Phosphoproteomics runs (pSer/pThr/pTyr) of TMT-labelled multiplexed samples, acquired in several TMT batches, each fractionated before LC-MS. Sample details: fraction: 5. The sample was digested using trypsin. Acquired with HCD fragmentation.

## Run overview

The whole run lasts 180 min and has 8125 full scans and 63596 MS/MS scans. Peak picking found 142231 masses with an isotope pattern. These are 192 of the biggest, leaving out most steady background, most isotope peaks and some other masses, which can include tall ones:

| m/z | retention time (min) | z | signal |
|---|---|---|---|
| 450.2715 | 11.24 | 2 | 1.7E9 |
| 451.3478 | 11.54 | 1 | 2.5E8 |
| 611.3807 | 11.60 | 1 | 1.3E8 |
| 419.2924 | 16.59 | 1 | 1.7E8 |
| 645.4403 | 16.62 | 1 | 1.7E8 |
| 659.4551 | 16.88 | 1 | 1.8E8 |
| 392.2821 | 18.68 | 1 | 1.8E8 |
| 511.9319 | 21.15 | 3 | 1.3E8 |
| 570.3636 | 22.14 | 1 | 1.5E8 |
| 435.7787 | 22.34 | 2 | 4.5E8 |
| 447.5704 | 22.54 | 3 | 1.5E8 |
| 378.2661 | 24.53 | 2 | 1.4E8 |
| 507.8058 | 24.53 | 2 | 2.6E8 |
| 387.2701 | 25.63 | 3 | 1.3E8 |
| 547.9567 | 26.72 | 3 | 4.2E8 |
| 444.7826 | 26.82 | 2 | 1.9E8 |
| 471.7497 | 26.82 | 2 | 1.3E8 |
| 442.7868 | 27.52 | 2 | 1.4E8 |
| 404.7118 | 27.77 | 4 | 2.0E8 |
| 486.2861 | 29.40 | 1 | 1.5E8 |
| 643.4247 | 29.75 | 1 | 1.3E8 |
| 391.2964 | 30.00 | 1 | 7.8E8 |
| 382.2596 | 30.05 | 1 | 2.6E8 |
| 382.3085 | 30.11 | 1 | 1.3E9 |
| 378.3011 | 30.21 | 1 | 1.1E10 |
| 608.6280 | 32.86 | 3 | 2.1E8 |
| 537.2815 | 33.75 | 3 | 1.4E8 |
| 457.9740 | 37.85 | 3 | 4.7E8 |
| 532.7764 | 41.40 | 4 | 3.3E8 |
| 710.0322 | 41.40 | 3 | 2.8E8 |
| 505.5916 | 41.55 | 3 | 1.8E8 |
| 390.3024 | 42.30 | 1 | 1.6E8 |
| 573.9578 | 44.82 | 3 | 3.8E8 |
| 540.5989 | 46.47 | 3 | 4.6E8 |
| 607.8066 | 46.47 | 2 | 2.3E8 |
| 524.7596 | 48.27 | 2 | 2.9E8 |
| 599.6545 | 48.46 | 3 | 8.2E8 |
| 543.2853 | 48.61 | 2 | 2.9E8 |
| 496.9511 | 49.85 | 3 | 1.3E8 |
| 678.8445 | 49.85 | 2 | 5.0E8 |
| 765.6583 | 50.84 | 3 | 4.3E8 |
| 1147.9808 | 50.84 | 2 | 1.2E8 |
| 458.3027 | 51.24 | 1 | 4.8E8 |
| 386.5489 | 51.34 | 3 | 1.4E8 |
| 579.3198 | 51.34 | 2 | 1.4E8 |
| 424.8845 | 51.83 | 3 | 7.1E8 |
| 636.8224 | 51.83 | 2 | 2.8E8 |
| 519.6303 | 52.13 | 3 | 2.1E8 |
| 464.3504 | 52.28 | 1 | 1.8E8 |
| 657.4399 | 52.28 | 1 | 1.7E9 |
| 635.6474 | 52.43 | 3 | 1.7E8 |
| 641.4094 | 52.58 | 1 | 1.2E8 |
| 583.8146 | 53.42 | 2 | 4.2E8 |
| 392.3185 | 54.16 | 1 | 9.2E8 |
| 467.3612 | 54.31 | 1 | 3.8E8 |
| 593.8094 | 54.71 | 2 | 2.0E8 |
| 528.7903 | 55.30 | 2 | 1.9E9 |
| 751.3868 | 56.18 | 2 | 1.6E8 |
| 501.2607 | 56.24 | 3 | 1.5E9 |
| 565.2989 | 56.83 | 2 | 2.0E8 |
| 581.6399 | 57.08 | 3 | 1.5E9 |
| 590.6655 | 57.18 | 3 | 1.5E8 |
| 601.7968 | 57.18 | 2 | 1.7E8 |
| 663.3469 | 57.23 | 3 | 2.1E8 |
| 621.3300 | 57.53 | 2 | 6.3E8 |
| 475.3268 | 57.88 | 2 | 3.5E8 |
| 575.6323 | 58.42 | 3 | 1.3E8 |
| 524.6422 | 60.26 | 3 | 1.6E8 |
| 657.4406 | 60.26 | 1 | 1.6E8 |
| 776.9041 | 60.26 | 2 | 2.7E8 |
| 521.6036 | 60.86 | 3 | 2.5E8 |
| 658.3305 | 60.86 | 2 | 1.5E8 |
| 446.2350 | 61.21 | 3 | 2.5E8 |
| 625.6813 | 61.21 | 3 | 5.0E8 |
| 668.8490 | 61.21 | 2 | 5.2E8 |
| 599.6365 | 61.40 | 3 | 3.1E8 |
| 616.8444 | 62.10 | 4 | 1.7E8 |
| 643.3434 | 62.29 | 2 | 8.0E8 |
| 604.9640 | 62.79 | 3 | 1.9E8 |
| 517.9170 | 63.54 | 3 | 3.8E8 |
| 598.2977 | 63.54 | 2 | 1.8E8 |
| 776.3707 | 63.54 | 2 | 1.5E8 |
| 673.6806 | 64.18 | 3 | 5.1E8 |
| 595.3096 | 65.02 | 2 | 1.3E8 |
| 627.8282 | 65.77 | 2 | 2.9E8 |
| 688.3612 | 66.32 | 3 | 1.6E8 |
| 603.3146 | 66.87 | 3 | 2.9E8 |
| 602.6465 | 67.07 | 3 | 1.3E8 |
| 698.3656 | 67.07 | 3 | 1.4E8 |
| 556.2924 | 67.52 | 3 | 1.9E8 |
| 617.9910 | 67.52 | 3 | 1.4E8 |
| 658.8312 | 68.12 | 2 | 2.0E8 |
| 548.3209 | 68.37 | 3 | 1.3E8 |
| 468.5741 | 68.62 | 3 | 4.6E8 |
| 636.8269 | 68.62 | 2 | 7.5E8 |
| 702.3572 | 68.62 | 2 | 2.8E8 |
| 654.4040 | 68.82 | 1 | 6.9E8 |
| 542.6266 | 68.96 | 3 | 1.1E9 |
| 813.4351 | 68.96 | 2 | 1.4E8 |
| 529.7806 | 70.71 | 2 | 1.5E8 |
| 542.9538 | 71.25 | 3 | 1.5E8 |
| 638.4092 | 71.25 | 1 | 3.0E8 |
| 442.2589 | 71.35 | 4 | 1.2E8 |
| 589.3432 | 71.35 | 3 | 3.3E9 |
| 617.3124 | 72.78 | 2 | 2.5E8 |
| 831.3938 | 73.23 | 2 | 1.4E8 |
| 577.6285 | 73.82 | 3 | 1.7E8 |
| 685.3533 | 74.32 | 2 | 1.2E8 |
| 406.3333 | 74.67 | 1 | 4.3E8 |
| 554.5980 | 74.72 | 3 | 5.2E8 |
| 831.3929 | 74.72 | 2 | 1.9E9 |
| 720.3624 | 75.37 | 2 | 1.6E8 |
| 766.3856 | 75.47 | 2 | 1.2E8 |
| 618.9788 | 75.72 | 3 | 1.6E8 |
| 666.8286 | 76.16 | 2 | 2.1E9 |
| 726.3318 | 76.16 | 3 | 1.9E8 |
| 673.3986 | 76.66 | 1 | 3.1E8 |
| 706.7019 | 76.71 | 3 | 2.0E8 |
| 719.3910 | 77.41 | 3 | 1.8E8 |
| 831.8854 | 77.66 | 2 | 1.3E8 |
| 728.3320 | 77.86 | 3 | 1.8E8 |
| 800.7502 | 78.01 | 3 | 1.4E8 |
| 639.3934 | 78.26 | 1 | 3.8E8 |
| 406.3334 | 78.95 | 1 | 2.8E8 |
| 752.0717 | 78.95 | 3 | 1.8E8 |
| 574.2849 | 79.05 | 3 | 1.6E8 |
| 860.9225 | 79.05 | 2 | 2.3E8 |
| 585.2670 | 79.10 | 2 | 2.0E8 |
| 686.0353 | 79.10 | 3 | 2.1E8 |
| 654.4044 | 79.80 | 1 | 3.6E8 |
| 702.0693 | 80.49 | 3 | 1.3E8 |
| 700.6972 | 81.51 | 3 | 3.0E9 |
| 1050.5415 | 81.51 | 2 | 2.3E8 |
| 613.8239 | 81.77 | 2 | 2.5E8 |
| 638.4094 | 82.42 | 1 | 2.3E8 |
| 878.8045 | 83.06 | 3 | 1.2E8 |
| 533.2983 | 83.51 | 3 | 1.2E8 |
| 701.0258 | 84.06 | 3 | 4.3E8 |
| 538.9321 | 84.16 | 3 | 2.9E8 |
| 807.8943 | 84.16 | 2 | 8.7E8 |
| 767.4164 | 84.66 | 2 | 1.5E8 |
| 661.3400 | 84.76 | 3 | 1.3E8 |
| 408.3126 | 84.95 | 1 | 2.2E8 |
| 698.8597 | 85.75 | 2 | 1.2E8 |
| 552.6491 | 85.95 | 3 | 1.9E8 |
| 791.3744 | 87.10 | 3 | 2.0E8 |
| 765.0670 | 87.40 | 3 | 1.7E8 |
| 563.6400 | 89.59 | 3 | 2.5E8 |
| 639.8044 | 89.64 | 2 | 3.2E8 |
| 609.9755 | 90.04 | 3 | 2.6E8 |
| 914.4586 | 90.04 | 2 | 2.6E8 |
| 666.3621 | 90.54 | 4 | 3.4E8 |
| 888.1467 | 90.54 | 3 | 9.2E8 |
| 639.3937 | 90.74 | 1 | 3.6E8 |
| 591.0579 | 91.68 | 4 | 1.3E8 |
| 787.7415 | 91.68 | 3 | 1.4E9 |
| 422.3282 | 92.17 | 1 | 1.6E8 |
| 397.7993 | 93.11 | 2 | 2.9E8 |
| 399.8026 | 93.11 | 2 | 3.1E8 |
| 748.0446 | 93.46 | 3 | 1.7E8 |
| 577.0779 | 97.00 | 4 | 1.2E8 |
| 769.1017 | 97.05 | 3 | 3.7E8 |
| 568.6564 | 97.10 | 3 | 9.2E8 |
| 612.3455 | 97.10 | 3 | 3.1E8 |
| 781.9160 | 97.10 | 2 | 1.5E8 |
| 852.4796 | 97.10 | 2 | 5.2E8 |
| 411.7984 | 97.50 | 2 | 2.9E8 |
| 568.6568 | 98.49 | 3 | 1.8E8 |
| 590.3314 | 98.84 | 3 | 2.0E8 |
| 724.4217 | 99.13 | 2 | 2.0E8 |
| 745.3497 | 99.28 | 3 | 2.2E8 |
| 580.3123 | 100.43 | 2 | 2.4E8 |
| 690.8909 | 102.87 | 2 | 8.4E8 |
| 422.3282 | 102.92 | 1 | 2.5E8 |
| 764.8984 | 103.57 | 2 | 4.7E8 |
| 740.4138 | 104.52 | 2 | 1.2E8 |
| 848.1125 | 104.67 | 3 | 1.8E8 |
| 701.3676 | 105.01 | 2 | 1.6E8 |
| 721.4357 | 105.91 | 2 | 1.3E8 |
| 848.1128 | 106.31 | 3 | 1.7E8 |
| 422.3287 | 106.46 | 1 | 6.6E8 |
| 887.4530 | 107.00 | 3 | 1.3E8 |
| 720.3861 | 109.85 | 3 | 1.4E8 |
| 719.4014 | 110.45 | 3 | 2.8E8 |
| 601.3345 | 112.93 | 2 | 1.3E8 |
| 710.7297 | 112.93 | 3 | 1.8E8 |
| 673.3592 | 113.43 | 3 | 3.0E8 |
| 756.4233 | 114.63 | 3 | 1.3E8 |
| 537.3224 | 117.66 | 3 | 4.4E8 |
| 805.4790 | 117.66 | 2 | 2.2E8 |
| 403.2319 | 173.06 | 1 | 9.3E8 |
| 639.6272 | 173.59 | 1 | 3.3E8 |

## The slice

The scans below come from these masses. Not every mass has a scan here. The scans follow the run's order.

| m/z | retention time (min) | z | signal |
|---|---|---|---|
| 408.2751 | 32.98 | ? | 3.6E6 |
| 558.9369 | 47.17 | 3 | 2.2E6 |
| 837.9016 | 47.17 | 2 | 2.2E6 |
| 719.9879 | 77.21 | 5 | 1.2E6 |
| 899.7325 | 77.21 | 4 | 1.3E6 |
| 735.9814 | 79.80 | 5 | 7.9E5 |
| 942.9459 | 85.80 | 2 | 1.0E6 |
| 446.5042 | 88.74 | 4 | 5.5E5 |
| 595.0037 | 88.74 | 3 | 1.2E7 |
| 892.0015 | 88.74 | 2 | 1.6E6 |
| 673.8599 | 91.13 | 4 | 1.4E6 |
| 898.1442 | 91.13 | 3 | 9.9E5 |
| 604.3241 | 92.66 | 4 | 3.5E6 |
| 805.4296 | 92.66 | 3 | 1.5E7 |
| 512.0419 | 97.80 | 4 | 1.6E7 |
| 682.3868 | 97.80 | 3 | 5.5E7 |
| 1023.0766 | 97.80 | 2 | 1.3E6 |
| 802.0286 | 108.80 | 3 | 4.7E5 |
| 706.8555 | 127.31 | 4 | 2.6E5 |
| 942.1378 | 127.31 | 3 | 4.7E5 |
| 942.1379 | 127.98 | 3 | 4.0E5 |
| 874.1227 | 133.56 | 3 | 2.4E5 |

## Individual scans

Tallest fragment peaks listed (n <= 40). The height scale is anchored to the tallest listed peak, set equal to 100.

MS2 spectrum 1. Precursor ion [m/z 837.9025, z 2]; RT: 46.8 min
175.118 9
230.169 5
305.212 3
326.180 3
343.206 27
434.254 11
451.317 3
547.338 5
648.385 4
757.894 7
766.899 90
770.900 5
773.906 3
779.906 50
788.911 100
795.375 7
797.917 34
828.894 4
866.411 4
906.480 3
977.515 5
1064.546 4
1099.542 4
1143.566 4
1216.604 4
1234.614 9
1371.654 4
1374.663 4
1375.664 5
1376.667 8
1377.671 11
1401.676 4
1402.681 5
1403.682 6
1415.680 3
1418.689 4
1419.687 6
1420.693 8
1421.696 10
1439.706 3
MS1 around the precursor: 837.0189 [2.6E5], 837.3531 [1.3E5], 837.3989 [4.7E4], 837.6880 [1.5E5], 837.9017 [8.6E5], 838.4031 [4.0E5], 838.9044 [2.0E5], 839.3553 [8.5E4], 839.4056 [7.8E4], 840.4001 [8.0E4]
Fragment ions: 175.118 -> y1, 305.212 -> whole tag, 326.180 -> y3-NH3, 343.206 -> y3, 434.254 -> b1, 547.338 -> b2, 648.385 -> b3, 788.911 -> parent-H3PO4²⁺, 828.894 -> parent-H2O²⁺, 906.480 -> b6, 977.515 -> b7, 1064.546 -> b8, 1143.566 -> y12-H3PO4, 1234.614 -> b10-H3PO4
Candidates: {"[+304.2071]-ELTGSNASTS[+79.9663]PAR": "95%"}

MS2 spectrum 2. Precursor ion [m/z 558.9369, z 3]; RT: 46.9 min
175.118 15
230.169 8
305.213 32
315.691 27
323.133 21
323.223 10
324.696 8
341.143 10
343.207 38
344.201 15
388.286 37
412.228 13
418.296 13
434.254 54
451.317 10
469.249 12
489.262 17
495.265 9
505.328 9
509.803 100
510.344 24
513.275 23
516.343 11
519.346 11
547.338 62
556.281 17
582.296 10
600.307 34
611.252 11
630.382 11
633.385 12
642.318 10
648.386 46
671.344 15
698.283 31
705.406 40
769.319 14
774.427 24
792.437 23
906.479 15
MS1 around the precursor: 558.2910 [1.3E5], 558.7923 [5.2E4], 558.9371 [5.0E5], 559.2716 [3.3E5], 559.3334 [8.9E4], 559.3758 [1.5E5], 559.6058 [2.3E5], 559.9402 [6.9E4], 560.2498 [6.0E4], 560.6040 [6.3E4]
The same neutral mass as scan 1, at another charge and at about the same time. Recurring here: scan 1's b1, b2, b3, b6, y1 and y3.
Fragment ions: 175.118 -> y1, 305.213 -> whole tag, 343.207 -> y3, 412.228 -> y4-H3PO4, 434.254 -> b1, 513.275 -> y5-H3PO4, 519.346 -> a2, 547.338 -> b2, 600.307 -> y6-H3PO4, 611.252 -> y5, 648.386 -> b3, 671.344 -> y7-H3PO4, 698.283 -> y6, 705.406 -> b4, 769.319 -> y7, 774.427 -> b5-H2O, 792.437 -> b5, 906.479 -> b6
Candidates: {"[+304.2071]-ELTGSNASTS[+79.9663]PAR": "98%"}

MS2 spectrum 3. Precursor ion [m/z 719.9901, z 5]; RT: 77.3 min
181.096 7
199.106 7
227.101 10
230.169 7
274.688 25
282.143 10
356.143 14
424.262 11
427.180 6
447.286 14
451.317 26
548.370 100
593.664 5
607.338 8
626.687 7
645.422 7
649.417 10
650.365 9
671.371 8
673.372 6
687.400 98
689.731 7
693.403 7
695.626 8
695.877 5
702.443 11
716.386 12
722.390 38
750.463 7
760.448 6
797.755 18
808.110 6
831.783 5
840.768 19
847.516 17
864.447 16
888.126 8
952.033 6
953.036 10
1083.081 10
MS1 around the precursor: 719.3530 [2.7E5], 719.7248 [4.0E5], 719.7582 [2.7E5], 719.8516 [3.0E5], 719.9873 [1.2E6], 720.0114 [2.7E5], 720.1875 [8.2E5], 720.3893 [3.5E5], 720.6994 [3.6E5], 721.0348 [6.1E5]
Fragment ions: 181.096 -> int. PT-H2O, 199.106 -> int. PT, 227.101 -> int. EP, 274.688 -> y2²⁺, 356.143 -> int. EPE, 424.262 -> y5²⁺, 427.180 -> int. PEEA, 447.286 -> b3-H3PO4²⁺, 451.317 -> y1, 548.370 -> y2, 593.664 -> b7³⁺, 626.687 -> b8³⁺, 649.417 -> y3, 650.365 -> b9³⁺, 716.386 -> y11²⁺, 722.390 -> b11³⁺, 750.463 -> y4, 797.755 -> b13³⁺, 840.768 -> b14³⁺, 847.516 -> y5, 864.447 -> b15³⁺, 888.126 -> b16³⁺, 1083.081 -> b11²⁺
Candidates: {"[+304.2071]-K[+304.2071]SS[+79.9663]PK[+304.2071]EEVASEPEEAASPTTPK[+304.2071]": "80%", "[+304.2071]-K[+304.2071]S[+79.9663]SPK[+304.2071]EEVASEPEEAASPTTPK[+304.2071]": "15%"}

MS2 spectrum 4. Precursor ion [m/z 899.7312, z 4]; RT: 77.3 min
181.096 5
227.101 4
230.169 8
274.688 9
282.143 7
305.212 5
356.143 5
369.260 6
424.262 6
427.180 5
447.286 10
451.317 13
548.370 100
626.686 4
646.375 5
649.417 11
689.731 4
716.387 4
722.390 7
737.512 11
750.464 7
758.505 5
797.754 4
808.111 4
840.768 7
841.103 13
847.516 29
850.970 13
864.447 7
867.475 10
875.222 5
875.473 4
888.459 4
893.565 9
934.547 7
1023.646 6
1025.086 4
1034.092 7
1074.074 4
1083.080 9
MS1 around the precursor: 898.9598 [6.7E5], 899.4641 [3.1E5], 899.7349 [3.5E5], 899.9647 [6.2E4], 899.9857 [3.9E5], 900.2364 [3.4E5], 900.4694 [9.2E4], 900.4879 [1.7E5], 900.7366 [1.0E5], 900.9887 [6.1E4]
Fragment ions: 227.101 -> int. EP, 274.688 -> y2²⁺, 305.212 -> whole tag, 356.143 -> int. EPE, 369.260 -> b1²⁺, 424.262 -> y5²⁺, 427.180 -> int. PEEA, 447.286 -> b3-H3PO4²⁺, 451.317 -> y1, 548.370 -> y2, 626.686 -> b8³⁺, 649.417 -> y3, 716.387 -> y11²⁺, 722.390 -> b11³⁺, 737.512 -> b1, 750.464 -> y4, 797.754 -> b13³⁺, 840.768 -> b14³⁺, 841.103 -> b14³⁺ isotope, 847.516 -> y5, 864.447 -> b15³⁺, 893.565 -> b3-H3PO4, 934.547 -> y6, 1034.092 -> b11-H3PO4²⁺, 1074.074 -> b11-H2O²⁺, 1083.080 -> b11²⁺
Candidates: {"[+304.2071]-K[+304.2071]SS[+79.9663]PK[+304.2071]EEVASEPEEAASPTTPK[+304.2071]": "85%", "[+304.2071]-K[+304.2071]S[+79.9663]SPK[+304.2071]EEVASEPEEAASPTTPK[+304.2071]": "10%"}

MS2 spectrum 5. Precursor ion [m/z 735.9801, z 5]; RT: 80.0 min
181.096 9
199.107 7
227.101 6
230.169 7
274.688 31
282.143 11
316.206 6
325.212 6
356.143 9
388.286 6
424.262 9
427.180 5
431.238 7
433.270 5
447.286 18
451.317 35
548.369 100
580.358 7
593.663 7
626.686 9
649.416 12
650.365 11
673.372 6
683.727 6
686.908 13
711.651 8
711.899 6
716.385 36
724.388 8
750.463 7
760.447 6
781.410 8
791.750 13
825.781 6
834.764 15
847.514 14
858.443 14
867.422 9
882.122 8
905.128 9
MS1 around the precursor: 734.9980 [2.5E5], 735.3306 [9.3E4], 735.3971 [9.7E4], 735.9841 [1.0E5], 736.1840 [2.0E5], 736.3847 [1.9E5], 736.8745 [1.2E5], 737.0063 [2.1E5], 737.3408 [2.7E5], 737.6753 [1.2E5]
Fragment ions: 181.096 -> int. PT-H2O, 199.107 -> int. PT, 227.101 -> int. EP, 274.688 -> y2²⁺, 316.206 -> y3-H2O²⁺, 325.212 -> y3²⁺, 356.143 -> int. EPE, 424.262 -> y5²⁺, 427.180 -> int. PEEA, 447.286 -> b3-H3PO4²⁺, 451.317 -> y1, 548.369 -> y2, 593.663 -> b7³⁺, 626.686 -> b8³⁺, 649.416 -> y3, 650.365 -> b9³⁺, 716.385 -> parent-H3PO4⁵⁺, 750.463 -> y4, 847.514 -> y5
Candidates: {"[+304.2071]-K[+304.2071]SS[+79.9663]PK[+304.2071]EEVASEPEEAAS[+79.9663]PTTPK[+304.2071]": "40%", "[+304.2071]-K[+304.2071]SS[+79.9663]PK[+304.2071]EEVAS[+79.9663]EPEEAASPTTPK[+304.2071]": "25%", "[+304.2071]-K[+304.2071]S[+79.9663]S[+79.9663]PK[+304.2071]EEVASEPEEAASPTTPK[+304.2071]": "5%", "[+304.2071]-K[+304.2071]S[+79.9663]SPK[+304.2071]EEVASEPEEAAS[+79.9663]PTTPK[+304.2071]": "5%", "none of these": "25%"}

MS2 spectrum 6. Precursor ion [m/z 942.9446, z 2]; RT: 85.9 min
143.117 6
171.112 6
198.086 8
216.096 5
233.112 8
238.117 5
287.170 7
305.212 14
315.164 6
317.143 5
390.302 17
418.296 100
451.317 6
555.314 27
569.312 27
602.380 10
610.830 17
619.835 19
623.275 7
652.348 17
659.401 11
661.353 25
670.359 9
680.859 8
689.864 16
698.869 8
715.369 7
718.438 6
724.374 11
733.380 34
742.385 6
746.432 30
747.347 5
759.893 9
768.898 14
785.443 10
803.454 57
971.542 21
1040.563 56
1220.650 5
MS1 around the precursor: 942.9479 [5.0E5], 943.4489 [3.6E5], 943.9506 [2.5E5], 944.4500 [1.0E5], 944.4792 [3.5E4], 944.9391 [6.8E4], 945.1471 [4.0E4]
Fragment ions: 143.117 -> int. AV-CO, 171.112 -> int. AV, 198.086 -> int. GSA-H2O, 216.096 -> int. GSA, 233.112 -> y2, 305.212 -> whole tag, 315.164 -> int. GSAV, 317.143 -> int. TGSA, 390.302 -> a1, 418.296 -> b1, 602.380 -> b3, 659.401 -> b4, 718.438 -> a5, 746.432 -> b5, 747.347 -> y8, 785.443 -> b6-H2O, 803.454 -> b6, 971.542 -> b8, 1040.563 -> b9-H3PO4
Candidates: {"[+304.2071]-LPSGSGPAS[+79.9663]PTTGSAVD": "99%"}

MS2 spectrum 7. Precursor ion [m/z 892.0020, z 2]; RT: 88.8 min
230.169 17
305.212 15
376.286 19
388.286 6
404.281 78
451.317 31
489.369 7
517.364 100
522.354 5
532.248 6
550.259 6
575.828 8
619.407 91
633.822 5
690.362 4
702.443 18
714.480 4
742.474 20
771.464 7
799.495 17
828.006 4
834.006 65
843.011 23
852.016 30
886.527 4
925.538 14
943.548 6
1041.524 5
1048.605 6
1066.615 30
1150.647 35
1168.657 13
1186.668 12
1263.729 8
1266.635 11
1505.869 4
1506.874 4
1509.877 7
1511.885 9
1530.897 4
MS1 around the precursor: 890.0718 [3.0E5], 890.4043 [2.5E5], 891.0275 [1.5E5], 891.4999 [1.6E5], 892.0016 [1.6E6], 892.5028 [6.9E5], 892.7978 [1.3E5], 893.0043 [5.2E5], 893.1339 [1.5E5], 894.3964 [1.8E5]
Fragment ions: 305.212 -> whole tag, 376.286 -> a1, 404.281 -> b1, 451.317 -> y1, 489.369 -> a2, 517.364 -> b2, 522.354 -> y2, 619.407 -> y3, 633.822 -> y9²⁺, 690.362 -> y10²⁺, 702.443 -> y4-H3PO4, 714.480 -> a4, 742.474 -> b4, 799.495 -> b5, 843.011 -> parent-H3PO4²⁺, 886.527 -> y6-H3PO4, 943.548 -> y7-H3PO4, 1041.524 -> y7, 1066.615 -> b8-H3PO4, 1168.657 -> y9-H3PO4, 1266.635 -> y9
Candidates: {"[+304.2071]-VLPQGPST[+79.9663]PAK[+304.2071]": "95%", "[+304.2071]-VLPQGPS[+79.9663]TPAK[+304.2071]": "5%"}

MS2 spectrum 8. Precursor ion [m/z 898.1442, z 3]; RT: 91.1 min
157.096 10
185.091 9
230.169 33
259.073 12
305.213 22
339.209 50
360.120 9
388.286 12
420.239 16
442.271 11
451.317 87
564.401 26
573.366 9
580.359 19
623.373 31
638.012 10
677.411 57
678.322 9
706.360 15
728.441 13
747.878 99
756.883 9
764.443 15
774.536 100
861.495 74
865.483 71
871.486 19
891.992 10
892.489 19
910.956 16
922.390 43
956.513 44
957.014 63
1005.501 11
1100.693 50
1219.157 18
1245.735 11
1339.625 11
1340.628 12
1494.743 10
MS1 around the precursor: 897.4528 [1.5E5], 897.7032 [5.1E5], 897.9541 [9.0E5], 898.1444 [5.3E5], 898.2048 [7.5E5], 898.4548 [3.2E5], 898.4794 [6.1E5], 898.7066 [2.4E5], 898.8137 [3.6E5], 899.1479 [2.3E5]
Fragment ions: 305.213 -> whole tag, 420.239 -> b1, 451.317 -> y1, 564.401 -> y2, 678.322 -> b3, 706.360 -> b7²⁺, 747.878 -> b8-H3PO4²⁺, 774.536 -> y4, 865.483 -> parent-H3PO4³⁺, 910.956 -> b11-H3PO4²⁺, 922.390 -> b5, 1100.693 -> y7, 1494.743 -> b8-H3PO4
Candidates: {"[+304.2071]-DEEEDGK[+304.2071]T[+79.9663]PTQPLLK[+304.2071]": "99%"}

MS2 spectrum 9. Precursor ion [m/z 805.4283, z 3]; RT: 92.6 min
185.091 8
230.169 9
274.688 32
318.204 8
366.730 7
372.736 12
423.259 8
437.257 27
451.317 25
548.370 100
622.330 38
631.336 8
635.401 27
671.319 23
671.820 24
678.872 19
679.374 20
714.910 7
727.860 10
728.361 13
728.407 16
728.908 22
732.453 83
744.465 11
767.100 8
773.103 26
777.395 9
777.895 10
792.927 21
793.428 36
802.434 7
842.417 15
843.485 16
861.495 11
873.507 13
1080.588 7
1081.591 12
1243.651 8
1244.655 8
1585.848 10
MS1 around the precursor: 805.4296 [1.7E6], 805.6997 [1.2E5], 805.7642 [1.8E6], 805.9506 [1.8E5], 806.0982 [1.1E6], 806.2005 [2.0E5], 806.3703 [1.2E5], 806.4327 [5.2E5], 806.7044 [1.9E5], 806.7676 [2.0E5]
Fragment ions: 185.091 -> int. PS, 274.688 -> y2²⁺, 318.204 -> y3²⁺, 366.730 -> y4²⁺, 372.736 -> b4-H3PO4²⁺, 437.257 -> b5-H3PO4²⁺, 451.317 -> y1, 548.370 -> y2, 622.330 -> b9-H3PO4²⁺, 635.401 -> y3, 671.319 -> b9²⁺, 671.820 -> b9²⁺ isotope, 678.872 -> b10-H3PO4²⁺, 679.374 -> b10-H3PO4²⁺ isotope, 727.860 -> b10²⁺, 728.361 -> b10²⁺ isotope, 728.407 -> b11-H3PO4²⁺, 728.908 -> b11-H3PO4²⁺ isotope, 732.453 -> y4, 744.465 -> b4-H3PO4, 777.395 -> b11²⁺, 777.895 -> b11²⁺ isotope, 792.927 -> b12-H3PO4²⁺, 793.428 -> b12-H3PO4²⁺ isotope, 843.485 -> y5-H2O, 861.495 -> y5, 873.507 -> b5-H3PO4, 1243.651 -> b9-H3PO4, 1244.655 -> b9-H3PO4 isotope
Candidates: {"[+304.2071]-TRLS[+79.9663]EPGTDLVEPSPK[+304.2071]": "80%", "[+304.2071]-T[+79.9663]RLSEPGTDLVEPSPK[+304.2071]": "15%"}

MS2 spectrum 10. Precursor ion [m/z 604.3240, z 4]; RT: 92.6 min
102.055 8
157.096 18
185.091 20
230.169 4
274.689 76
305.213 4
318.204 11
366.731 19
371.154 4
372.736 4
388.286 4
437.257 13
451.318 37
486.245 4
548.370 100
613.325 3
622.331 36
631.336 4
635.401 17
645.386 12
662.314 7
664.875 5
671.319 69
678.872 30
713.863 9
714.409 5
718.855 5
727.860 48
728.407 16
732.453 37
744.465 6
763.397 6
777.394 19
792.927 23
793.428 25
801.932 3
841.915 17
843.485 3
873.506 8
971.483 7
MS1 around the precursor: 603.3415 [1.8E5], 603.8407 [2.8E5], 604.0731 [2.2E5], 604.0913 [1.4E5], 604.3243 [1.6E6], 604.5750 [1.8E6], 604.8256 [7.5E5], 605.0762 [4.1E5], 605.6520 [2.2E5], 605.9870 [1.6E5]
Fragment ions: 102.055 -> imm(E), 157.096 -> int. PS-CO, 185.091 -> int. PS, 274.689 -> y2²⁺, 305.213 -> whole tag, 318.204 -> y3²⁺, 366.731 -> y4²⁺, 371.154 -> int. SEPG, 372.736 -> b4-H3PO4²⁺, 437.257 -> b5-H3PO4²⁺, 451.318 -> y1, 486.245 -> b5²⁺, 548.370 -> y2, 622.331 -> b9-H3PO4²⁺, 635.401 -> y3, 662.314 -> b9-H2O²⁺, 664.875 -> y10-H2O²⁺, 671.319 -> b9²⁺, 678.872 -> b10-H3PO4²⁺, 718.855 -> b10-H2O²⁺, 727.860 -> b10²⁺, 728.407 -> b11-H3PO4²⁺, 732.453 -> y4, 744.465 -> b4-H3PO4, 777.394 -> b11²⁺, 792.927 -> b12-H3PO4²⁺, 793.428 -> b12-H3PO4²⁺ isotope, 841.915 -> b12²⁺, 843.485 -> y5-H2O, 873.506 -> b5-H3PO4, 971.483 -> b5
Candidates: {"[+304.2071]-T[+79.9663]RLSEPGTDLVEPSPK[+304.2071]": "50%", "[+304.2071]-TRLS[+79.9663]EPGTDLVEPSPK[+304.2071]": "45%"}

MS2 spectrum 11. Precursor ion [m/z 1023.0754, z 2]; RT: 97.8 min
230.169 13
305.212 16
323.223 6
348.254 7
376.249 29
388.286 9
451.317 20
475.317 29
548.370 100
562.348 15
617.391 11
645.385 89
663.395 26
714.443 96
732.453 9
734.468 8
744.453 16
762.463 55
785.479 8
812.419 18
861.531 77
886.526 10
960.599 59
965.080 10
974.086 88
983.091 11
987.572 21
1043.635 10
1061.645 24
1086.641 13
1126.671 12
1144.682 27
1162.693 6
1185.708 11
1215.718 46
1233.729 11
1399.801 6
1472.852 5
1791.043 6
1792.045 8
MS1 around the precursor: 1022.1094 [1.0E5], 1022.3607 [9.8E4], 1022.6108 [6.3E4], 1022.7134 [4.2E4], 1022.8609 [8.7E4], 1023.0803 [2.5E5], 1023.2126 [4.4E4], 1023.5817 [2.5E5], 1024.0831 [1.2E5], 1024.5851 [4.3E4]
Fragment ions: 305.212 -> whole tag, 348.254 -> a1, 376.249 -> b1, 451.317 -> y1, 475.317 -> b2, 548.370 -> y2, 562.348 -> b3, 617.391 -> y3-H3PO4, 645.385 -> b4-H2O, 663.395 -> b4, 714.443 -> y4-H3PO4, 734.468 -> a5, 744.453 -> b5-H2O, 762.463 -> b5, 785.479 -> y5-H3PO4, 812.419 -> y4, 861.531 -> b6, 886.526 -> y6-H3PO4, 960.599 -> b7, 974.086 -> parent-H3PO4²⁺, 987.572 -> y7-H3PO4, 1043.635 -> b8-H2O, 1061.645 -> b8, 1086.641 -> y8-H3PO4, 1144.682 -> b9-H2O, 1162.693 -> b9, 1185.708 -> y9-H3PO4, 1215.718 -> b10-H2O, 1233.729 -> b10, 1399.801 -> b12-H3PO4, 1472.852 -> y12-H3PO4
Candidates: {"[+304.2071]-AVSTVVVTTAPS[+79.9663]PK[+304.2071]": "99%"}

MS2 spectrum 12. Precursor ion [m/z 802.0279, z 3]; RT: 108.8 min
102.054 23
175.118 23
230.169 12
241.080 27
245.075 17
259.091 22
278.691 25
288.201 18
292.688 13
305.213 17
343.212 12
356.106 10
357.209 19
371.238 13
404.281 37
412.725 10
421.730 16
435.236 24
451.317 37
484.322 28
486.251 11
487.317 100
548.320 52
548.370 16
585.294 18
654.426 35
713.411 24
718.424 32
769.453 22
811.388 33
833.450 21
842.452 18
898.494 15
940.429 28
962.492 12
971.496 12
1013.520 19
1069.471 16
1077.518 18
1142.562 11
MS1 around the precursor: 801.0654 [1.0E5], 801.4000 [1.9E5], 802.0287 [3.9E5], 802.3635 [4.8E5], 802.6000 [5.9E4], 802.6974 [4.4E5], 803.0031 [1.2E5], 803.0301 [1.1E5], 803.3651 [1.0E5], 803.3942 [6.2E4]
Fragment ions: 102.054 -> imm(E), 175.118 -> y1, 241.080 -> int. EE-H2O, 245.075 -> int. ED, 259.091 -> int. EE, 288.201 -> y2, 305.213 -> whole tag, 371.238 -> y3-CH4SO, 404.281 -> b1, 435.236 -> y3, 484.322 -> y4-CH4SO, 487.317 -> b2-H3PO4, 548.320 -> y4, 585.294 -> b2, 654.426 -> y6-CH4SO, 713.411 -> b4-H3PO4, 718.424 -> y6, 769.453 -> y7-CH4SO, 811.388 -> b4, 833.450 -> y7, 842.452 -> b5-H3PO4, 898.494 -> y8-CH4SO, 940.429 -> b5, 962.492 -> y8, 971.496 -> b6-H3PO4, 1013.520 -> y9-CH4SO, 1069.471 -> b6, 1077.518 -> y9, 1142.562 -> y10-CH4SO
Candidates: {"[+304.2071]-VT[+79.9663]PEEEEEDEDGIIM[+15.9949]IR": "99%"}

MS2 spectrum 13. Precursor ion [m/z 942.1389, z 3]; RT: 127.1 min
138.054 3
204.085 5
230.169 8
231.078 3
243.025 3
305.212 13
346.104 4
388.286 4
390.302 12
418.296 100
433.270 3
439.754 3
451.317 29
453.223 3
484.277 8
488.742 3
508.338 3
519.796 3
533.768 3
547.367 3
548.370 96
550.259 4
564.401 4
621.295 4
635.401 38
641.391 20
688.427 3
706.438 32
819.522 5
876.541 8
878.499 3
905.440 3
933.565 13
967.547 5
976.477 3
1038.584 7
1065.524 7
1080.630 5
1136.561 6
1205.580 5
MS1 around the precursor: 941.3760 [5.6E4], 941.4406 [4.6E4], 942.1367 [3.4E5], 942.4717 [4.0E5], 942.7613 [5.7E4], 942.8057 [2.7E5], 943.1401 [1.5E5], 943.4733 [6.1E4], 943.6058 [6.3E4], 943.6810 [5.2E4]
Fragment ions: 305.212 -> whole tag, 390.302 -> a1, 418.296 -> b1, 451.317 -> y1, 548.370 -> y2, 635.401 -> y3, 641.391 -> b4-H3PO4, 688.427 -> y4-H2O, 706.438 -> y4, 819.522 -> y5, 876.541 -> y6, 905.440 -> b6-H2O, 933.565 -> y7, 967.547 -> b8-H3PO4, 976.477 -> b7-H2O, 1038.584 -> b9-H3PO4, 1065.524 -> b8, 1080.630 -> y8, 1136.561 -> b9, 1205.580 -> b10-H2O
Candidates: {"[+304.2071]-IPGS[+79.9663]PSAAASSADM[+15.9949]TFGGLASPK[+304.2071]": "95%"}

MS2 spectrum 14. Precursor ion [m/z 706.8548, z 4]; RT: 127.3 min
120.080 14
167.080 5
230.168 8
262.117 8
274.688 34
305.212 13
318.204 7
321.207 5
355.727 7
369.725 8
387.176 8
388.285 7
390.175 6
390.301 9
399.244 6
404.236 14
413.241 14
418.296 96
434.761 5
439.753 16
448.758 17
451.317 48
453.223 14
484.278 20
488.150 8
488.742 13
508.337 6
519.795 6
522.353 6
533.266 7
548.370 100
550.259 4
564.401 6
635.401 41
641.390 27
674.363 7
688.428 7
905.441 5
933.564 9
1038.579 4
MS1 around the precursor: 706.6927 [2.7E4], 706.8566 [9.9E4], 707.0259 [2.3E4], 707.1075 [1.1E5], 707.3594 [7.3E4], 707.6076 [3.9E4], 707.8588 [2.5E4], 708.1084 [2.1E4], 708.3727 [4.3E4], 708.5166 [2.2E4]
Same neutral mass as scan 13, at another charge and at about the same time. Shared peaks include scan 13's b1, y1, y2, y3 and y7.
Fragment ions: 120.080 -> imm(F), 262.117 -> int. FGG, 274.688 -> y2²⁺, 305.212 -> whole tag, 318.204 -> y3²⁺, 390.301 -> a1, 418.296 -> b1, 451.317 -> y1, 548.370 -> y2, 635.401 -> y3, 641.390 -> b4-H3PO4, 688.428 -> y4-H2O, 905.441 -> b6-H2O, 933.564 -> y7, 1038.579 -> b9-H3PO4
Candidates: {"[+304.2071]-IPGS[+79.9663]PSAAASSADM[+15.9949]TFGGLASPK[+304.2071]": "85%", "none of these": "15%"}

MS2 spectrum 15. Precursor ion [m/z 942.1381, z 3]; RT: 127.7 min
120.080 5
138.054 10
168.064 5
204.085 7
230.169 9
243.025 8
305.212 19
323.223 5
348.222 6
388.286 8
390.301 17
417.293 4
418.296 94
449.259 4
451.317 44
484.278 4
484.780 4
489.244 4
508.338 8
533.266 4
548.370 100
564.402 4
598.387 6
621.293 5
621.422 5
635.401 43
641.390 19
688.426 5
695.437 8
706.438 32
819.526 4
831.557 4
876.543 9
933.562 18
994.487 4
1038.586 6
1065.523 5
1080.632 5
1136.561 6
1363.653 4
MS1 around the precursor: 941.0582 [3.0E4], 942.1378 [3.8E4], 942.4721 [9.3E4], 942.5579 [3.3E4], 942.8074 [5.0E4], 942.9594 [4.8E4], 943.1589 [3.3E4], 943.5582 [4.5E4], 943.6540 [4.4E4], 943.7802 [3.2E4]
Same neutral mass as scan 14, in a different charge state and at about the same time. Recurring here: scan 14's b1, y1, y2, y3 and y7.
Fragment ions: 120.080 -> imm(F), 305.212 -> whole tag, 390.301 -> a1, 418.296 -> b1, 451.317 -> y1, 548.370 -> y2, 635.401 -> y3, 641.390 -> b4-H3PO4, 688.426 -> y4-H2O, 706.438 -> y4, 819.526 -> y5, 876.543 -> y6, 933.562 -> y7, 994.487 -> b7, 1038.586 -> b9-H3PO4, 1065.523 -> b8, 1080.632 -> y8, 1136.561 -> b9, 1363.653 -> b12-H2O
Candidates: {"[+304.2071]-IPGS[+79.9663]PSAAASSADM[+15.9949]TFGGLASPK[+304.2071]": "90%", "[+304.2071]-IPGSPS[+79.9663]AAASSADM[+15.9949]TFGGLASPK[+304.2071]": "5%"}

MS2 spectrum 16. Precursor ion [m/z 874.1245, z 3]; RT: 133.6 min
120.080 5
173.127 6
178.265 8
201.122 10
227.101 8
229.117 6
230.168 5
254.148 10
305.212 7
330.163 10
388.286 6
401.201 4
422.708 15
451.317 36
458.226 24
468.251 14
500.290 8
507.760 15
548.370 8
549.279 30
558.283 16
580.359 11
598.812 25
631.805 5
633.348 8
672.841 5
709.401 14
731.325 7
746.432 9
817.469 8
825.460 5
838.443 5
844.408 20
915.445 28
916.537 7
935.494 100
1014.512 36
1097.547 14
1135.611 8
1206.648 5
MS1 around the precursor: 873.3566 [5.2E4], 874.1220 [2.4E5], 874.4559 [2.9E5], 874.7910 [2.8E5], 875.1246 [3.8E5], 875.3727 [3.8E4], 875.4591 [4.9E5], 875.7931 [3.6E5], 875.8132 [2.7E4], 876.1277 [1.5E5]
Fragment ions: 173.127 -> int. VT-CO, 201.122 -> int. VT, 227.101 -> int. PE, 229.117 -> int. VE, 305.212 -> whole tag, 330.163 -> int. TVE, 401.201 -> int. TVEA, 451.317 -> y1, 468.251 -> y5²⁺, 580.359 -> y2, 633.348 -> b4-H3PO4, 709.401 -> y3, 731.325 -> b4, 746.432 -> b5-H3PO4, 817.469 -> b6-H3PO4, 838.443 -> y4, 844.408 -> b5, 915.445 -> b6, 916.537 -> b7-H3PO4, 935.494 -> y5, 1014.512 -> b7, 1097.547 -> b8-H2O, 1135.611 -> y7, 1206.648 -> y8
Candidates: {"[+304.2071]-TS[+79.9663]SALAVTVEAASLPEEEK[+304.2071]": "45%", "[+304.2071]-TSS[+79.9663]ALAVTVEAASLPEEEK[+304.2071]": "35%", "[+304.2071]-T[+79.9663]SSALAVTVEAASLPEEEK[+304.2071]": "15%"}

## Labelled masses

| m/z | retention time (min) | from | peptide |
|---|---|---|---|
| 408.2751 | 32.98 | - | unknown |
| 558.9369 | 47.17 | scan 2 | [+304.2071]-ELTGSNASTS[+79.9663]PAR |
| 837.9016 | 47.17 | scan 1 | [+304.2071]-ELTGSNASTS[+79.9663]PAR |
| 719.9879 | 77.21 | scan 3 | [+304.2071]-K[+304.2071]SS[+79.9663]PK[+304.2071]EEVASEPEEAASPTTPK[+304.2071] (site uncertain) |
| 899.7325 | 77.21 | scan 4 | [+304.2071]-K[+304.2071]SS[+79.9663]PK[+304.2071]EEVASEPEEAASPTTPK[+304.2071] (site uncertain) |
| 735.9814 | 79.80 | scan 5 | [+304.2071]-K[+304.2071]SS[+79.9663]PK[+304.2071]EEVASEPEEAAS[+79.9663]PTTPK[+304.2071] (only a guess) |
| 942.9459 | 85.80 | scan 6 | [+304.2071]-LPSGSGPAS[+79.9663]PTTGSAVD |
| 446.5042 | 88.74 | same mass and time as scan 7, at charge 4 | [+304.2071]-VLPQGPST[+79.9663]PAK[+304.2071] (site uncertain) |
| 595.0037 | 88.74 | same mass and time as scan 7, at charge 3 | [+304.2071]-VLPQGPST[+79.9663]PAK[+304.2071] (site uncertain) |
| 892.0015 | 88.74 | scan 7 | [+304.2071]-VLPQGPST[+79.9663]PAK[+304.2071] (site uncertain) |
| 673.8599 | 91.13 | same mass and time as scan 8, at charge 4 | [+304.2071]-DEEEDGK[+304.2071]T[+79.9663]PTQPLLK[+304.2071] |
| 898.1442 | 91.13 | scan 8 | [+304.2071]-DEEEDGK[+304.2071]T[+79.9663]PTQPLLK[+304.2071] |
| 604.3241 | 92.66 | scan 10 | [+304.2071]-T[+79.9663]RLSEPGTDLVEPSPK[+304.2071] (site uncertain) |
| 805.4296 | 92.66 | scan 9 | [+304.2071]-TRLS[+79.9663]EPGTDLVEPSPK[+304.2071] (site uncertain) |
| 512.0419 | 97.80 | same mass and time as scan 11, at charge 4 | [+304.2071]-AVSTVVVTTAPS[+79.9663]PK[+304.2071] |
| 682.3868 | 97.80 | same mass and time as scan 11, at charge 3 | [+304.2071]-AVSTVVVTTAPS[+79.9663]PK[+304.2071] |
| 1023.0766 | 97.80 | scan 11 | [+304.2071]-AVSTVVVTTAPS[+79.9663]PK[+304.2071] |
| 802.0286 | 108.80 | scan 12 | [+304.2071]-VT[+79.9663]PEEEEEDEDGIIM[+15.9949]IR |
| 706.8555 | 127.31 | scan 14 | [+304.2071]-IPGS[+79.9663]PSAAASSADM[+15.9949]TFGGLASPK[+304.2071] |
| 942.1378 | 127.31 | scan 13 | [+304.2071]-IPGS[+79.9663]PSAAASSADM[+15.9949]TFGGLASPK[+304.2071] |
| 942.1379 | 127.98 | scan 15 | [+304.2071]-IPGS[+79.9663]PSAAASSADM[+15.9949]TFGGLASPK[+304.2071] (site uncertain) |
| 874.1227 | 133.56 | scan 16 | [+304.2071]-TS[+79.9663]SALAVTVEAASLPEEEK[+304.2071] (site uncertain) |